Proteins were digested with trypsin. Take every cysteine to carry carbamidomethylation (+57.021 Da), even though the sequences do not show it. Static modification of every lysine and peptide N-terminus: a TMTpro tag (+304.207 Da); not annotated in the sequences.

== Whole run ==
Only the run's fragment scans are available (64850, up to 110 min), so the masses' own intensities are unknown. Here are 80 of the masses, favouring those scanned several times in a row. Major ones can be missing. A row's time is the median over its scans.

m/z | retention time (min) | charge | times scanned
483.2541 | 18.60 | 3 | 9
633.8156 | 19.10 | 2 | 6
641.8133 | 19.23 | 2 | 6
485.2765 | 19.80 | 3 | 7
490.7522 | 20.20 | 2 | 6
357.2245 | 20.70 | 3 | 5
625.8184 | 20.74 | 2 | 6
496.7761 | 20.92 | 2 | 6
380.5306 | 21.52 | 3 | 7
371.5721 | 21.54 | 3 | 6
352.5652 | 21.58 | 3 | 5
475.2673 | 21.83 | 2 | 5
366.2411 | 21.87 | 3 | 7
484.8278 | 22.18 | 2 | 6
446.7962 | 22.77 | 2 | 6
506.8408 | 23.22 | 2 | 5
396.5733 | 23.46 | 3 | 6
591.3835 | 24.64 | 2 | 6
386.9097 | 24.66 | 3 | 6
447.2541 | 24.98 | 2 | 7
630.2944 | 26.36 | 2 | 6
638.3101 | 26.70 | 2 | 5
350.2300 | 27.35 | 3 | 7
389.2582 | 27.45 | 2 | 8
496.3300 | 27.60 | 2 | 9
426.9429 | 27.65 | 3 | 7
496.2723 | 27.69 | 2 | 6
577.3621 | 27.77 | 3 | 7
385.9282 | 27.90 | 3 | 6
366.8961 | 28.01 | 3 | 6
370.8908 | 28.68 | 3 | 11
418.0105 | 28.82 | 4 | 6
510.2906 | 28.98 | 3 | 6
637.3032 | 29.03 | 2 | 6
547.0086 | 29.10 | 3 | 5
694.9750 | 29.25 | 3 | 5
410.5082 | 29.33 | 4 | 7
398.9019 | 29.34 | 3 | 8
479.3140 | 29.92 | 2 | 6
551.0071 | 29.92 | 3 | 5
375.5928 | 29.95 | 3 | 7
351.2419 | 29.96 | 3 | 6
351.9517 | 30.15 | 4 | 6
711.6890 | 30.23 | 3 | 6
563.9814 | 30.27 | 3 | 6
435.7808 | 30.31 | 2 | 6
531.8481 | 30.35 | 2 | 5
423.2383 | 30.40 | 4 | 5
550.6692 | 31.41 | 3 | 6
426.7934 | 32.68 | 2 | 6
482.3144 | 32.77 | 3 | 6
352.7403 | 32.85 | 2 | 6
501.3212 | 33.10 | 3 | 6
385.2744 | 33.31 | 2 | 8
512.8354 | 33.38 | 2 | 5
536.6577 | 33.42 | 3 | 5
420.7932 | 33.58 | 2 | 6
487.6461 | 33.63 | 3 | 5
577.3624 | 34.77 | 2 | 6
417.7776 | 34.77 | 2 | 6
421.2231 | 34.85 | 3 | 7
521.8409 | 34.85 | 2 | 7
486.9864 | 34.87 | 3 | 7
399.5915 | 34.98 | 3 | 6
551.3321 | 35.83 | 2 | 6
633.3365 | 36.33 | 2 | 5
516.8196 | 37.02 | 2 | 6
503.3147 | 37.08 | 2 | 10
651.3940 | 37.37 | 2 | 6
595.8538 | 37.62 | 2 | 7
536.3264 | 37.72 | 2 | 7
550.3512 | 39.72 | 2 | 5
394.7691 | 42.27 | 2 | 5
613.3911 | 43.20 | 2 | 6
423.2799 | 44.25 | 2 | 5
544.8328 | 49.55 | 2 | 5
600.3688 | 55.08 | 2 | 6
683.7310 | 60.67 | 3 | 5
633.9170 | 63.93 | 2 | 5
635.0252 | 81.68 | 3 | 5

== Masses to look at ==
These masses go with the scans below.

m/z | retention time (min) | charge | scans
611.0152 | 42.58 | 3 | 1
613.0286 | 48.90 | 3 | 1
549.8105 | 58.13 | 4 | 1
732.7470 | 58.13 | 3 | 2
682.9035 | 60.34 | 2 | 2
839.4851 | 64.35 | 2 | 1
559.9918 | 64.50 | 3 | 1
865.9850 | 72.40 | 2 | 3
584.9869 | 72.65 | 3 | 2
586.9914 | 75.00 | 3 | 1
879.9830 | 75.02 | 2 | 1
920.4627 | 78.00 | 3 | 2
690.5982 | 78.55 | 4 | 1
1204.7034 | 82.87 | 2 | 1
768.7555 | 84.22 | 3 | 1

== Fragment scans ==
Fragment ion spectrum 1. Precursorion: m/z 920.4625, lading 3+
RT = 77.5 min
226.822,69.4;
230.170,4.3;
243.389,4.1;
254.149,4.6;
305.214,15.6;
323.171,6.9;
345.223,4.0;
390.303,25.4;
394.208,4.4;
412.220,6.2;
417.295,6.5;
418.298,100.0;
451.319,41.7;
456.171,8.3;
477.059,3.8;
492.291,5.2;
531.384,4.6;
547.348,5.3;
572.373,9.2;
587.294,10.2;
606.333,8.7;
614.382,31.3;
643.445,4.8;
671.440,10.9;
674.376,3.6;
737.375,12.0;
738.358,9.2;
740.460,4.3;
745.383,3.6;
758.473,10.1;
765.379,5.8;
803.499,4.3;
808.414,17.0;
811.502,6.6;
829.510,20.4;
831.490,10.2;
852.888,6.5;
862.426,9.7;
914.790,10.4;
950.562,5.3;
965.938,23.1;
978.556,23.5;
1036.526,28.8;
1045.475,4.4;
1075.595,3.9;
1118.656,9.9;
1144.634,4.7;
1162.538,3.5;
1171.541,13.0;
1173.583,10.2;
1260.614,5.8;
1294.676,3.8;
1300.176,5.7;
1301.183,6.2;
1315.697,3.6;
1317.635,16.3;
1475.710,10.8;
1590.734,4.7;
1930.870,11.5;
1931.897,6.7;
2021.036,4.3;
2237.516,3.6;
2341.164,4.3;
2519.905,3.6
Peak identities: 345.223 y3 +GIR, 492.291 y4 +F, 606.333 y5 +N, 737.375 y6 +M, 808.414 y7 +A, 1036.526 y9 +DL, 1173.583 y10 +H, 587.294 y10 2+, 1260.614 y11 +S, 1317.635 y12 +G, 1475.710 y14 +GT, 738.358 y14 2+, 1590.734 y15 +N(+0.98), 852.888 y16 2+ +N, 1930.870 y18 +PE, 965.938 y18 2+, 1171.541 y23 2+, 418.298 b1 +I, 572.373 b3 +PG, 671.440 b4 +V, 758.473 b5 +S, 829.510 b6 +A, 862.426 b15 2+, 1162.538 y23-H2O 2+, 740.460 b5-H2O, 811.502 b6-H2O, 390.303 a1, 643.445 a4, 914.790 parent-NH3 3+, 254.149 int PGV, 412.220 int PGVSA, 456.171 int PENN(+0.98), 305.214 intact tag
Sequence: IPGVSAPENN(+0.98)GTGSHDLAMNFGIR (confident, 98%)

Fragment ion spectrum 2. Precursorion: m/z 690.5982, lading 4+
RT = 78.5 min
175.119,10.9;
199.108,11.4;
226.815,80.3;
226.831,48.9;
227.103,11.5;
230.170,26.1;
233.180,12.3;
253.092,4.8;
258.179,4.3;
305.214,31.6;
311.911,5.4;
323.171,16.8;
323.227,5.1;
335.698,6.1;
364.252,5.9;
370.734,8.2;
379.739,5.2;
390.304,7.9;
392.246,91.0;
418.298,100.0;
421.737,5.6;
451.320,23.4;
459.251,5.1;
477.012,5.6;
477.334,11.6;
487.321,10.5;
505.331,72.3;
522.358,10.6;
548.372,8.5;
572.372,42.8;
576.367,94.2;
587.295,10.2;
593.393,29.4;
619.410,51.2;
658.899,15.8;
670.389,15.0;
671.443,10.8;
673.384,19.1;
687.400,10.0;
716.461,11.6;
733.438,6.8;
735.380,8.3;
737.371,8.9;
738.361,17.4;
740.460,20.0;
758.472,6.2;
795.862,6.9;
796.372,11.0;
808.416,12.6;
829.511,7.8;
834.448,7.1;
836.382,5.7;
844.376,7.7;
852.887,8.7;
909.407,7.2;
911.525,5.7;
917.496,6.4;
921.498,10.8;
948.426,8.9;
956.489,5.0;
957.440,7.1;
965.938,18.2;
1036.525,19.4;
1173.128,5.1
The same neutral mass as scan 1, at another charge. The peaks in common include scan 1's b6, y6, y7, y9, y10 2+, y14 2+, y16 2+ and y18 2+.
Peak identities: 175.119 y1 +R, 737.371 y6, 808.416 y7 +A, 921.498 y8 +L, 1036.525 y9 +D, 587.295 y10 2+ +H, 738.361 y14 2+, 795.862 y15 2+ +N(+0.98), 852.887 y16 2+ +N, 965.938 y18 2+ +PE, 418.298 b1 +I, 572.372 b3 +PG, 671.443 b4 +V, 758.472 b5 +S, 829.511 b6 +A, 844.376 y16-NH3 2+, 740.460 b5-H2O, 390.304 a1, 305.214 intact tag
Sequence: IPGVSAPENN(+0.98)GTGSHDLAMNFGIR (probable, 95%)

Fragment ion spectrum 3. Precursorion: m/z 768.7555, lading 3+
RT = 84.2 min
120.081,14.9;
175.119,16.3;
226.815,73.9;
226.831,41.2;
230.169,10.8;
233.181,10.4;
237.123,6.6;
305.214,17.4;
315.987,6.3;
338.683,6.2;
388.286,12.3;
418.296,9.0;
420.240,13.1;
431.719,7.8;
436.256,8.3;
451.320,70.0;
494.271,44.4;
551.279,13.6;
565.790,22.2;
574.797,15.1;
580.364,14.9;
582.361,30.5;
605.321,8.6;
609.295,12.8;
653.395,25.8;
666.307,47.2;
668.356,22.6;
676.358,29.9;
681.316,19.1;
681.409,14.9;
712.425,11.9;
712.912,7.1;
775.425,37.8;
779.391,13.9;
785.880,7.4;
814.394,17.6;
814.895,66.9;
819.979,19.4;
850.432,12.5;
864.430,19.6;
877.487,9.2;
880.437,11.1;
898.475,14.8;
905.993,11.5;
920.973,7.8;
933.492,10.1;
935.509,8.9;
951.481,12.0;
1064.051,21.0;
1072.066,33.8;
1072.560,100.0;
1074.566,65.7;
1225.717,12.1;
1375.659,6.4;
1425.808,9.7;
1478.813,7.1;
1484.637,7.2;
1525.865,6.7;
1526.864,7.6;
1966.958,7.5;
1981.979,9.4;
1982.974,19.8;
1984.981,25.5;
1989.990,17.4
Peak identities: 175.119 y1 +R, 494.271 y4 +FTA, 609.295 y5 +D, 1225.717 y8 +ALK, 712.912 y10 2+ +AQ, 1525.865 y11 +T, 819.979 y12 2+ +L, 877.487 y13 2+ +D, 436.256 b1 +M, 551.279 b2 +D, 666.307 b3 +D, 779.391 b4 +L, 880.437 b5 +T, 951.481 b6 +A, 905.993 b11 2+, 120.081 immonium F, 305.214 intact tag, 1526.864 y11 13C
Sequence: MDDLTAQALKDFTAR (confident, 99%)

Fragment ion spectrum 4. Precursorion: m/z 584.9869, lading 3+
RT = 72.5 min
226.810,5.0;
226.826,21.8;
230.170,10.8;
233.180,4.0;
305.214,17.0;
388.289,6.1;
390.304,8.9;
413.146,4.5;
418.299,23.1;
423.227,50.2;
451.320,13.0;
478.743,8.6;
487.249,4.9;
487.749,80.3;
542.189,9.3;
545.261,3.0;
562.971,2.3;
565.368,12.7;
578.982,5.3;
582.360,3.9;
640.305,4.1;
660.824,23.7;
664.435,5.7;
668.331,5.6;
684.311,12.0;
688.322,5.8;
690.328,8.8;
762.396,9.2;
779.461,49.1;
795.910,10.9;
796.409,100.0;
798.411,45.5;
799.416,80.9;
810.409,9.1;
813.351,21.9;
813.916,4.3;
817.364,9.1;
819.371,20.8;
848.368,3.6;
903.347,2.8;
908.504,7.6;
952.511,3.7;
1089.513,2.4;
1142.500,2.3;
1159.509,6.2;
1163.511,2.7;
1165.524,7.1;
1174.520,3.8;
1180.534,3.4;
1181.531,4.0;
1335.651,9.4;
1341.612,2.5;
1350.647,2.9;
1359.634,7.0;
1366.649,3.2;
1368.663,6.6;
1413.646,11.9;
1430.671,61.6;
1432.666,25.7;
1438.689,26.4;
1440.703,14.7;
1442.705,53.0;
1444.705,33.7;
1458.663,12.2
Peak identities: none made
Sequence: no reliable match

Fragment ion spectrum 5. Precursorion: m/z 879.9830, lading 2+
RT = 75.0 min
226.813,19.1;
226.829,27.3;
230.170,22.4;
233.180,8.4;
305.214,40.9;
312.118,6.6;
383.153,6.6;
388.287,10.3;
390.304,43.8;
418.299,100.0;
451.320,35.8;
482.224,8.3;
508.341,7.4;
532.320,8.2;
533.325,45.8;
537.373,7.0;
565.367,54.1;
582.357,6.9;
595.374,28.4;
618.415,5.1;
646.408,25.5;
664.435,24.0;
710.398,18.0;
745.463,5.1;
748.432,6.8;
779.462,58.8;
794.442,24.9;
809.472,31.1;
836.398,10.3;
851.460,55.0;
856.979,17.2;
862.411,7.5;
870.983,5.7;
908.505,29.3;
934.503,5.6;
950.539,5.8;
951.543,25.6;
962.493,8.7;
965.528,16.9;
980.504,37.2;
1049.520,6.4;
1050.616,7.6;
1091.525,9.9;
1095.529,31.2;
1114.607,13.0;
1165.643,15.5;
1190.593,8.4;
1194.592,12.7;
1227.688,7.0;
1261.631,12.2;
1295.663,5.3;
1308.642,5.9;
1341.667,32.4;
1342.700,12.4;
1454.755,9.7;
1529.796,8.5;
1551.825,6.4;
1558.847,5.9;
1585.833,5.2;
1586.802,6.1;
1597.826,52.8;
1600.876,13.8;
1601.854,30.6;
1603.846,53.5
Peak identities: 451.320 y1 +K, 582.357 y2 +M, 794.442 y4 +PS(+27.99), 851.460 y5 +G, 980.504 y6 +E, 1095.529 y7 +D, 1194.592 y8 +V, 1341.667 y9 +F, 418.299 b1 +I, 565.367 b2 +F, 664.435 b3 +V, 779.462 b4 +D, 908.505 b5 +E, 965.528 b6 +G, 1308.642 b9 +PS(+27.99)M, 962.493 y6-H2O, 390.304 a1, 537.373 a2, 870.983 parent-H2O 2+, 305.214 intact tag
Sequence: IFVDEGPS(+27.99)MK (probable, 90%)

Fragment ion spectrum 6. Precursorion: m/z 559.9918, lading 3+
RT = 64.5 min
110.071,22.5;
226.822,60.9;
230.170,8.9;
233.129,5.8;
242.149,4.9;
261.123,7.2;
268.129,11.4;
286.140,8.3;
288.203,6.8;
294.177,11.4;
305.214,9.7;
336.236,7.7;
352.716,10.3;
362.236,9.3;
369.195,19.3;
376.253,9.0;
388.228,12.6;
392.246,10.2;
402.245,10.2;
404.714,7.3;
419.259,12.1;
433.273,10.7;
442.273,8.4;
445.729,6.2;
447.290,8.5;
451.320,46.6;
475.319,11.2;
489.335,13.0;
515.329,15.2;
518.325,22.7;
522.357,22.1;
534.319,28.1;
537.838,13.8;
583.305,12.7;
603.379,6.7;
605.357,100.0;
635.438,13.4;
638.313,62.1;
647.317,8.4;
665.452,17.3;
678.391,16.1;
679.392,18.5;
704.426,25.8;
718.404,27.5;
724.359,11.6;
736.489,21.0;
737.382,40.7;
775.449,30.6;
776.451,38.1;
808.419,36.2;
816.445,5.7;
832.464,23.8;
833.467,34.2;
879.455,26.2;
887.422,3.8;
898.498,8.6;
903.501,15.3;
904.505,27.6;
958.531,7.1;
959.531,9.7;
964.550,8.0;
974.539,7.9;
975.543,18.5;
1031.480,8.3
Peak identities: 288.203 y2 +IR, 402.245 y3 +N, 515.329 y4 +I, 678.391 y5 +Y, 388.228 y6 2+ +P, 832.464 y7 +G, 903.501 y8 +A, 974.539 y9 +A, 362.236 b1 +G, 433.273 b2 +A, 534.319 b3 +T, 605.357 b4 +A, 704.426 b5 +V, 242.149 int AVA, 305.214 intact tag
Sequence: GATAVAAGPYINIR (confident, 99%)

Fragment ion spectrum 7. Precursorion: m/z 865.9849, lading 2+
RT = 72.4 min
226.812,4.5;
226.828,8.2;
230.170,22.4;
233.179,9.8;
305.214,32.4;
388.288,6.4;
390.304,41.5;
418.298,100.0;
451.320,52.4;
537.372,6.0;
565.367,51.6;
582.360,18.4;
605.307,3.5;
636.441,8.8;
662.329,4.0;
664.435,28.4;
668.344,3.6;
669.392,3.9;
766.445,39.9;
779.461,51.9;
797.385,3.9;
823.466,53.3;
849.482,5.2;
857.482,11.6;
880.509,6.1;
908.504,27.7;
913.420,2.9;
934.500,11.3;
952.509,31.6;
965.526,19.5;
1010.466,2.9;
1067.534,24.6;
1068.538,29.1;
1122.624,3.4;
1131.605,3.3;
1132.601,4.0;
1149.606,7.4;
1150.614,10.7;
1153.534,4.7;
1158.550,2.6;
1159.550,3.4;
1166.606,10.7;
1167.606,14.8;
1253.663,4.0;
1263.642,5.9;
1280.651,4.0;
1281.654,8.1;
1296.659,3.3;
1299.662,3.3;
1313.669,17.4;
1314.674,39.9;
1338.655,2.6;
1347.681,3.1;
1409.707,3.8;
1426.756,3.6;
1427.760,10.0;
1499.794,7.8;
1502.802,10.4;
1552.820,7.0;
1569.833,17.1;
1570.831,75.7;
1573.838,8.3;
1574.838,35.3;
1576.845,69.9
Relative to scan 5, this peptide measures about 28.00 Da lighter. The peaks in common include scan 5's b1, b2, b3, b4, b5, b6, y1 and y2. Moved by the same mass: scan 5's b9 to 1280.651, y4 to 766.445, y5 to 823.466, y6 to 952.509, y7 to 1067.534.
Peak identities: 451.320 y1 +K, 582.360 y2 +M, 669.392 y3 +S, 766.445 y4 +P, 823.466 y5 +G, 952.509 y6 +E, 1067.534 y7 +D, 1166.606 y8 +V, 1313.669 y9 +F, 418.298 b1 +I, 565.367 b2 +F, 664.435 b3 +V, 779.461 b4 +D, 908.504 b5 +E, 965.526 b6 +G, 1149.606 b8 +PS, 1280.651 b9 +M, 934.500 y6-H2O, 1131.605 b8-H2O, 390.304 a1, 537.372 a2, 636.441 a3, 880.509 a5, 305.214 intact tag, 1068.538 y7 13C, 1132.601 b8-H2O 13C, 1167.606 y8 13C
Sequence: IFVDEGPSMK (confident, 99%)

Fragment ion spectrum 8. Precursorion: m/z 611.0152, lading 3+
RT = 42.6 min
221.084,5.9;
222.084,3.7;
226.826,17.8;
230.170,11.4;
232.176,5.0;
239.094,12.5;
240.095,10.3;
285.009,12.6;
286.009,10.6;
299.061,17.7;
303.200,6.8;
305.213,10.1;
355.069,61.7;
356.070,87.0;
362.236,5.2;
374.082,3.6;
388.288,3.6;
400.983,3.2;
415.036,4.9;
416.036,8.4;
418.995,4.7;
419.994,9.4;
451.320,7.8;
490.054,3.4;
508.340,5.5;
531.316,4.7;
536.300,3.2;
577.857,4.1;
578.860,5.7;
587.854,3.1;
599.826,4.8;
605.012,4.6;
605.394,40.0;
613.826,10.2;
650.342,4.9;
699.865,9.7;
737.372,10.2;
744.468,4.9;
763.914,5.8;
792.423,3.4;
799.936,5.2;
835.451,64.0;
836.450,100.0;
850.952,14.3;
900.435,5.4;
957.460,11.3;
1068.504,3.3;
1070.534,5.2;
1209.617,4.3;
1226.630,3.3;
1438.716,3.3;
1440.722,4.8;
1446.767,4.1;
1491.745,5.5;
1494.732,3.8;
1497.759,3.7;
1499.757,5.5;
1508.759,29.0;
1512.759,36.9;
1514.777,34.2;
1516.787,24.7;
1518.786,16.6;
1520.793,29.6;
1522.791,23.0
Peak identities: 451.320 y1 +K, 508.340 y2 +G, 605.394 y3 +P, 303.200 y3 2+, 362.236 b1 +G, 536.300 b3 +SS, 650.342 b5 +GG, 737.372 b6 +S, 900.435 b7 +Y, 957.460 b8 +G, 1070.534 b9 +L, 613.826 b10 2+ +R, 744.468 y4-NH3, 1209.617 b10-NH3, 605.012 parent-H2O 3+, 305.213 intact tag
Sequence: GSSGGSYGLRPGK (probable, 90%)

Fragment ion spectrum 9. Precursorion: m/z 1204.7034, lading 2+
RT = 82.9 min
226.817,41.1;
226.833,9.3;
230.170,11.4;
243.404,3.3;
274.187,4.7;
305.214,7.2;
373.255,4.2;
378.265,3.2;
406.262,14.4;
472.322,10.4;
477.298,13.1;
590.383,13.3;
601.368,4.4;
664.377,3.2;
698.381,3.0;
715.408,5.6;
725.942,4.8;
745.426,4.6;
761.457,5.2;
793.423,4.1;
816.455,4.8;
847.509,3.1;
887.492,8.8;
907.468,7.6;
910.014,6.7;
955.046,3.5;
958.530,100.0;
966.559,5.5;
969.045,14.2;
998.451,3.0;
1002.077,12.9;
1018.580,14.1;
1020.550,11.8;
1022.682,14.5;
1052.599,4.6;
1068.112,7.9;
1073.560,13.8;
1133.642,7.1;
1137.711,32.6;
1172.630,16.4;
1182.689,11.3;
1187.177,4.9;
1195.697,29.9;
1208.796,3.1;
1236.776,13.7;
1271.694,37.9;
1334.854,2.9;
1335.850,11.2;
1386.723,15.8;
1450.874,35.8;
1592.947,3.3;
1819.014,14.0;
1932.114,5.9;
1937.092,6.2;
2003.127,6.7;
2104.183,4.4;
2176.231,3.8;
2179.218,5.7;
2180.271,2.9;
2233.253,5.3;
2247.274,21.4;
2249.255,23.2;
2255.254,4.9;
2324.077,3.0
Peak identities: 274.187 y2 +VR, 373.255 y3 +V, 472.322 y4 +V, 601.368 y5 +E, 715.408 y6 +N, 816.455 y7 +T, 887.492 y8 +A, 958.530 y9 +A, 1073.560 y10 +D, 1172.630 y11 +V, 1271.694 y12 +V, 1386.723 y13 +D, 1819.014 y14 +K, 910.014 y14 2+, 1932.114 y15 +L, 966.559 y15 2+, 2003.127 y16 +A, 1002.077 y16 2+, 406.262 b1 +T, 477.298 b2 +A, 590.383 b3 +L, 1022.682 b4 +K, 1137.711 b5 +D, 1236.776 b6 +V, 1335.850 b7 +V, 1450.874 b8 +D, 725.942 b8 2+, 761.457 b9 2+ +A, 1592.947 b10 +A, 847.509 b11 2+ +T, 1937.092 b13 +NE, 969.045 b13 2+, 1018.580 b14 2+ +V, 1068.112 b15 2+ +V, 698.381 y6-NH3, 378.265 a1, 1195.697 parent-H2O 2+, 305.214 intact tag
Sequence: TALKDVVDAATNEVVVR (confident, 99%)

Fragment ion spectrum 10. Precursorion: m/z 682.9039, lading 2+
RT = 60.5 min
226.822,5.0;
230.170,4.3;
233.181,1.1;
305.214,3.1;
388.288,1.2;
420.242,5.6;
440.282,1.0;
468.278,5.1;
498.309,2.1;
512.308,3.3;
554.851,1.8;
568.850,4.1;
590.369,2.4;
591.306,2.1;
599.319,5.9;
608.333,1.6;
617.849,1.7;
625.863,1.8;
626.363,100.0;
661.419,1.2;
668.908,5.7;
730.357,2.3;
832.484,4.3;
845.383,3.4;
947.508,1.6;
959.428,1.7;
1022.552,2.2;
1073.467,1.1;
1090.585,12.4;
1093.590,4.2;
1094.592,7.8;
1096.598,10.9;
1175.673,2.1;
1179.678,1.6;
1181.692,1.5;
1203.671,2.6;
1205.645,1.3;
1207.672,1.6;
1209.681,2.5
Peak identities: none made
Sequence: none found

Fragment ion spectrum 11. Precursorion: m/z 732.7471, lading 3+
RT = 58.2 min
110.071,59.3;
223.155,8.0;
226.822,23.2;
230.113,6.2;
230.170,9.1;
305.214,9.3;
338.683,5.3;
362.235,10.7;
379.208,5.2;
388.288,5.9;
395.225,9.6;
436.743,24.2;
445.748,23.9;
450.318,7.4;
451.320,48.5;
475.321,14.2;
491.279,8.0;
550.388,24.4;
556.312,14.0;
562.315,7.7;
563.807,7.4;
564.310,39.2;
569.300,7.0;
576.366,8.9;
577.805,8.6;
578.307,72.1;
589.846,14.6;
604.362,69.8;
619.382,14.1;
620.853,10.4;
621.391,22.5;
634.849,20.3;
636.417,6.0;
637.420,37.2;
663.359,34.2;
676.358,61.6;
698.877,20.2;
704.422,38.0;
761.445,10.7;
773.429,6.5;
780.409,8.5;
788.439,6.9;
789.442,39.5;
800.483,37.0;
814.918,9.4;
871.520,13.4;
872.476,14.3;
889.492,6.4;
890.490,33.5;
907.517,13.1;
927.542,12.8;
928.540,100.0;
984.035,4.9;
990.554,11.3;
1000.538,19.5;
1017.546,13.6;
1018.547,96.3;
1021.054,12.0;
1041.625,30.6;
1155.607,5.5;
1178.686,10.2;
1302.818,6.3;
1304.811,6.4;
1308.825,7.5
Peak identities: 451.320 y1 +K, 550.388 y2 +V, 637.420 y3 +S, 800.483 y4 +Y, 871.520 y5 +A, 928.540 y6 +G, 1041.625 y7 +I, 1178.686 y8 +H, 589.846 y8 2+, 362.235 b1 +G, 491.279 b2 +E, 562.315 b3 +A, 676.358 b5 +GG, 789.442 b6 +I, 890.490 b7 +T, 1018.547 b8 +Q, 1155.607 b9 +H, 578.307 b9 2+, 634.849 b10 2+ +I, 663.359 b11 2+ +G, 698.877 b12 2+ +A, 780.409 b13 2+ +Y, 872.476 b7-H2O, 1000.538 b8-H2O, 569.300 b9-H2O 2+, 814.918 b14-H2O 2+, 761.445 a6, 990.554 a8, 230.113 int TQ, 379.208 int QHI, 110.071 immonium H, 305.214 intact tag
Sequence: GEAGGITQHIGAYSVK (confident, 99%)

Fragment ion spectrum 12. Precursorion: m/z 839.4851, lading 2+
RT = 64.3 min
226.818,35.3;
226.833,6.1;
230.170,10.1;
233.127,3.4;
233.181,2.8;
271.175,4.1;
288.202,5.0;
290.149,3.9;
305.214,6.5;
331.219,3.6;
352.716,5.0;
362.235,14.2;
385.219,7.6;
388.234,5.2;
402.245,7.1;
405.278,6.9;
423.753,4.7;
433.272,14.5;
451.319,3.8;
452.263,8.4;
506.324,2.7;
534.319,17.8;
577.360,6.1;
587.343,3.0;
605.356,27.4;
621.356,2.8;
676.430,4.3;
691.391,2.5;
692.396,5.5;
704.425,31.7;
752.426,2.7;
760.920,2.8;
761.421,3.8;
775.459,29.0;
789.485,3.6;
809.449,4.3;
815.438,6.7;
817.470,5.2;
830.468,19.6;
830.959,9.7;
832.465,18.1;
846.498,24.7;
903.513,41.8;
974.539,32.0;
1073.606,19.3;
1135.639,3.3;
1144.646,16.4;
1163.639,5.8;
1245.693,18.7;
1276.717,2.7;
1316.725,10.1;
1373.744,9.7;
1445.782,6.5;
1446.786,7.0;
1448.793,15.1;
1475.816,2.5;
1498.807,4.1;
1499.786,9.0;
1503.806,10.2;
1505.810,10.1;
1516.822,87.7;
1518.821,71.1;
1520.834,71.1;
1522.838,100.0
The same neutral mass as scan 6, in a different charge state and at about the same time. Shared peaks include scan 6's b2, b3, b4, b5, y2, y3, y7 and y9.
Peak identities: 288.202 y2 +IR, 402.245 y3 +N, 832.465 y7, 974.539 y9 +AA, 1073.606 y10 +V, 1144.646 y11 +A, 1245.693 y12 +T, 1316.725 y13 +A, 362.235 b1 +G, 433.272 b2 +A, 534.319 b3 +T, 605.356 b4 +A, 704.425 b5 +V, 775.459 b6 +A, 846.498 b7 +A, 903.513 b8 +G, 1163.639 b10 +PY, 1276.717 b11 +I, 271.175 y2-NH3, 385.219 y3-NH3, 815.438 y7-NH3, 587.343 b4-H2O, 1373.744 b12-NH3, 405.278 a2, 506.324 a3, 577.360 a4, 676.430 a5, 1135.639 a10, 305.214 intact tag
Sequence: GATAVAAGPYINIR (confident, 99%)

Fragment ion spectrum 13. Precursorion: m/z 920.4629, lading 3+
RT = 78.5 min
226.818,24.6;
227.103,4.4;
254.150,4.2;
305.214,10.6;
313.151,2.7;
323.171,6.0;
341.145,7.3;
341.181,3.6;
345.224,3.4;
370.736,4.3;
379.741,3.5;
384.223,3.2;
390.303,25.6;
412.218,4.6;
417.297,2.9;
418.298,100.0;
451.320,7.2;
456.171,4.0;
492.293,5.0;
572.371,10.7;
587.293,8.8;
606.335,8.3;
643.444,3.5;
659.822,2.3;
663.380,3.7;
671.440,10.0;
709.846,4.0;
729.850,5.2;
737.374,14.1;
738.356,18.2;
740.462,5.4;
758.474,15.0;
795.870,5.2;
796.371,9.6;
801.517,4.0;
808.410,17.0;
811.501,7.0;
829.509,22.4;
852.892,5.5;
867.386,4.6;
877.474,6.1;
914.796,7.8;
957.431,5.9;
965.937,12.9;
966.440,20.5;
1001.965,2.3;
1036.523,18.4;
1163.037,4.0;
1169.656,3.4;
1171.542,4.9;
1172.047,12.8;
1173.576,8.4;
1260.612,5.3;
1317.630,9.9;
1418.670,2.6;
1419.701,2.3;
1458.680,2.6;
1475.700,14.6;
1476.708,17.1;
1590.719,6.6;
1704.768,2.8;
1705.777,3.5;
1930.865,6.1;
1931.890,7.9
The same precursor as scan 1. The peaks in common include scan 1's y12, y14, y14 2+, y15, y16 2+, y18, y18 2+ and y23 2+.
Peak identities: 345.224 y3 +GIR, 492.293 y4 +F, 606.335 y5 +N, 737.374 y6 +M, 808.410 y7 +A, 1036.523 y9 +DL, 1173.576 y10 +H, 587.293 y10 2+, 1260.612 y11 +S, 1317.630 y12 +G, 1418.670 y13 +T, 709.846 y13 2+, 1475.700 y14 +G, 738.356 y14 2+, 1590.719 y15 +N(+0.98), 795.870 y15 2+, 1704.768 y16 +N, 852.892 y16 2+, 1930.865 y18 +PE, 965.937 y18 2+, 1171.542 y23 2+, 418.298 b1 +I, 572.371 b3 +PG, 671.440 b4 +V, 758.474 b5 +S, 829.509 b6 +A, 1169.656 b9 +PEN, 1458.680 y14-NH3, 957.431 y18-NH3 2+, 1163.037 y23-NH3 2+, 740.462 b5-H2O, 811.501 b6-H2O, 390.303 a1, 643.444 a4, 801.517 a6, 227.103 int PE, 254.150 int PGV, 341.145 int PEN, 341.181 int PGVS, 412.218 int PGVSA, 456.171 int PENN(+0.98), 305.214 intact tag, 796.371 y15 2+ 13C, 966.440 y18 2+ 13C, 1172.047 y23 2+ 13C, 1476.708 y14 13C, 1705.777 y16 13C
Sequence: IPGVSAPENN(+0.98)GTGSHDLAMNFGIR (confident, 99%)

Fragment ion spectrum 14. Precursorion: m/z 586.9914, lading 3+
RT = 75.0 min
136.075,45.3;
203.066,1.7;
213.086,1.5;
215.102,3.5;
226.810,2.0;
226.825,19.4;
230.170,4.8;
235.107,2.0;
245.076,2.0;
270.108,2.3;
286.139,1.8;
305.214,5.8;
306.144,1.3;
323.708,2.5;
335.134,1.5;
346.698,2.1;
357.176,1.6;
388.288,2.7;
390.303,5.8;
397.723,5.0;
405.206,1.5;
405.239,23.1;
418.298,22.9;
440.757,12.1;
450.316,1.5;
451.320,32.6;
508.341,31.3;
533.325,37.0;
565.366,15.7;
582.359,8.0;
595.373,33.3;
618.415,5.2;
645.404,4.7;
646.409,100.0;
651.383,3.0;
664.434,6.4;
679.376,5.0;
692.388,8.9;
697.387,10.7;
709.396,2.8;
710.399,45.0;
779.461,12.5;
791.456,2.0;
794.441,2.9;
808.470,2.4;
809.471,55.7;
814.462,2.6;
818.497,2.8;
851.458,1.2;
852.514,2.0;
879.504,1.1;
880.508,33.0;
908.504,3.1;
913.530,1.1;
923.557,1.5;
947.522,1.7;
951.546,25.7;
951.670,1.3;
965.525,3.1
The same neutral mass as scan 5, in a different charge state and at about the same time. Recurring here: that scan's b3, b4, b5, b6, y1, y2, y4 and y5.
Peak identities: 451.320 y1 +K, 582.359 y2 +M, 697.387 y3 +S(+27.99), 794.441 y4 +P, 397.723 y4 2+, 851.458 y5 +G, 418.298 b1 +I, 565.366 b2 +F, 664.434 b3 +V, 779.461 b4 +D, 908.504 b5 +E, 965.525 b6 +G, 679.376 y3-H2O, 947.522 b6-H2O, 390.303 a1, 880.508 a5, 270.108 int GPS(+27.99), 305.214 intact tag
Sequence: IFVDEGPS(+27.99)MK (probable, 90%)

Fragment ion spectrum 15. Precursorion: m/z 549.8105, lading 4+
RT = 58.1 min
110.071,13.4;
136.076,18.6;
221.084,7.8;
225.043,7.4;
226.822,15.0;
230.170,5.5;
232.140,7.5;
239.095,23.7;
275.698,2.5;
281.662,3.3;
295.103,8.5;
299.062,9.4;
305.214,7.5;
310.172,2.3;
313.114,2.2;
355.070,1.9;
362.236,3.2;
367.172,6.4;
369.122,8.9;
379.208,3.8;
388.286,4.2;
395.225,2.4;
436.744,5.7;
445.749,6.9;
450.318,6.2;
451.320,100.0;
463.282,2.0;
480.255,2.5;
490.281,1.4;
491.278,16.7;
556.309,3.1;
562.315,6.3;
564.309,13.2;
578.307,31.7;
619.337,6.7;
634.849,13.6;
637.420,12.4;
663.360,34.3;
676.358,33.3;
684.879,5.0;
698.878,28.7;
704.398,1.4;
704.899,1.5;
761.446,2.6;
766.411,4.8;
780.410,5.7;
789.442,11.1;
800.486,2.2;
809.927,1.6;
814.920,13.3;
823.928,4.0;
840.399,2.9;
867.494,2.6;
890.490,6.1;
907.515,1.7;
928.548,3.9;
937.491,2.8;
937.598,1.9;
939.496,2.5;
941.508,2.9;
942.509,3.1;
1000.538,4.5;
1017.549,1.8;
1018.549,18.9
Same neutral mass as scan 11, at another charge and at about the same time. Shared peaks include scan 11's b10 2+, b11 2+, b12 2+, b13 2+, y1, y3, y4 and y6.
Peak identities: 451.320 y1 +K, 275.698 y2 2+ +V, 637.420 y3 +S, 800.486 y4 +Y, 928.548 y6 +GA, 704.398 y10 2+, 362.236 b1 +G, 491.278 b2 +E, 562.315 b3 +A, 619.337 b4 +G, 676.358 b5 +G, 789.442 b6 +I, 890.490 b7 +T, 1018.549 b8 +Q, 578.307 b9 2+ +H, 634.849 b10 2+ +I, 663.360 b11 2+ +G, 698.878 b12 2+ +A, 780.410 b13 2+ +Y, 823.928 b14 2+ +S, 1000.538 b8-H2O, 814.920 b14-H2O 2+, 463.282 a2, 761.446 a6, 367.172 int TQH, 379.208 int QHI, 480.255 int ITQH, 110.071 immonium H, 136.076 immonium Y, 305.214 intact tag, 704.899 y10 2+ 13C
Sequence: GEAGGITQHIGAYSVK (confident, 99%)

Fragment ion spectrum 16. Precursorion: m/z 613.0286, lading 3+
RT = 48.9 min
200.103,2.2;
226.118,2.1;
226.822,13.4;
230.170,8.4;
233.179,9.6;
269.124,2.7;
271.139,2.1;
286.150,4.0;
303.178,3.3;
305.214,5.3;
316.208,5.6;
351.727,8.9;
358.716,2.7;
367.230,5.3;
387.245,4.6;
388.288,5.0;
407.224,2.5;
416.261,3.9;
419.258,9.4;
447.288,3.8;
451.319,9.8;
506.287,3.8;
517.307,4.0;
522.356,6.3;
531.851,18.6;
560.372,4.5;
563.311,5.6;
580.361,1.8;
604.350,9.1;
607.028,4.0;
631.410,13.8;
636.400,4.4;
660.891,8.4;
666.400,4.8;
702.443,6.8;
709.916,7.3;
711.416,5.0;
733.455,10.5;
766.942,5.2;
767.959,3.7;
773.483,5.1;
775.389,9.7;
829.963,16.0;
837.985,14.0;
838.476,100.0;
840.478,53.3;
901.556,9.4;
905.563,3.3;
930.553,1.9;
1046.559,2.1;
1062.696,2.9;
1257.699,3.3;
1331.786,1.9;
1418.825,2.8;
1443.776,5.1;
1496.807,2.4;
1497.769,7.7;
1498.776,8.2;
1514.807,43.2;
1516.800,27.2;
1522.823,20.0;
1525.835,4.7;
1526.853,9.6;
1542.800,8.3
Peak identities: 303.178 y2 +QR, 416.261 y3 +L, 517.307 y4 +T, 1062.696 y6 +KL, 531.851 y6 2+, 1331.786 y9 +GPD, 666.400 y9 2+, 1418.825 y10 +S, 709.916 y10 2+, 419.258 b1 +N, 506.287 b2 +S, 563.311 b3 +G, 775.389 b5 +PD, 604.350 b6 2+ +K, 660.891 b7 2+ +L, 711.416 b8 2+ +T, 767.959 b9 2+ +L, 286.150 y2-NH3, 580.361 y7-H2O 2+, 607.028 parent-H2O 3+, 305.214 intact tag
Sequence: NSGPDKLTLQR (confident, 99%)

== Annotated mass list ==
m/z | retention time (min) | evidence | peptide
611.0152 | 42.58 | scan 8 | GSSGGSYGLRPGK
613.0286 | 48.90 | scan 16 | NSGPDKLTLQR
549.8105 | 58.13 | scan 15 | GEAGGITQHIGAYSVK
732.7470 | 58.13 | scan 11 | GEAGGITQHIGAYSVK
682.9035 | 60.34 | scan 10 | no label
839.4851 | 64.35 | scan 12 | GATAVAAGPYINIR
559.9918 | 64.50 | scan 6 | GATAVAAGPYINIR
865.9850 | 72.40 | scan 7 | IFVDEGPSMK
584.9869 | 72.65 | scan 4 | no label
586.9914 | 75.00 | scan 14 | IFVDEGPS(+27.99)MK
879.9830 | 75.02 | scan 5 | IFVDEGPS(+27.99)MK
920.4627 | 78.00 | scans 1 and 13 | IPGVSAPENN(+0.98)GTGSHDLAMNFGIR
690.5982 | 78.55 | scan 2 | IPGVSAPENN(+0.98)GTGSHDLAMNFGIR
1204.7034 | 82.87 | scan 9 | TALKDVVDAATNEVVVR
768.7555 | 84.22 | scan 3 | MDDLTAQALKDFTAR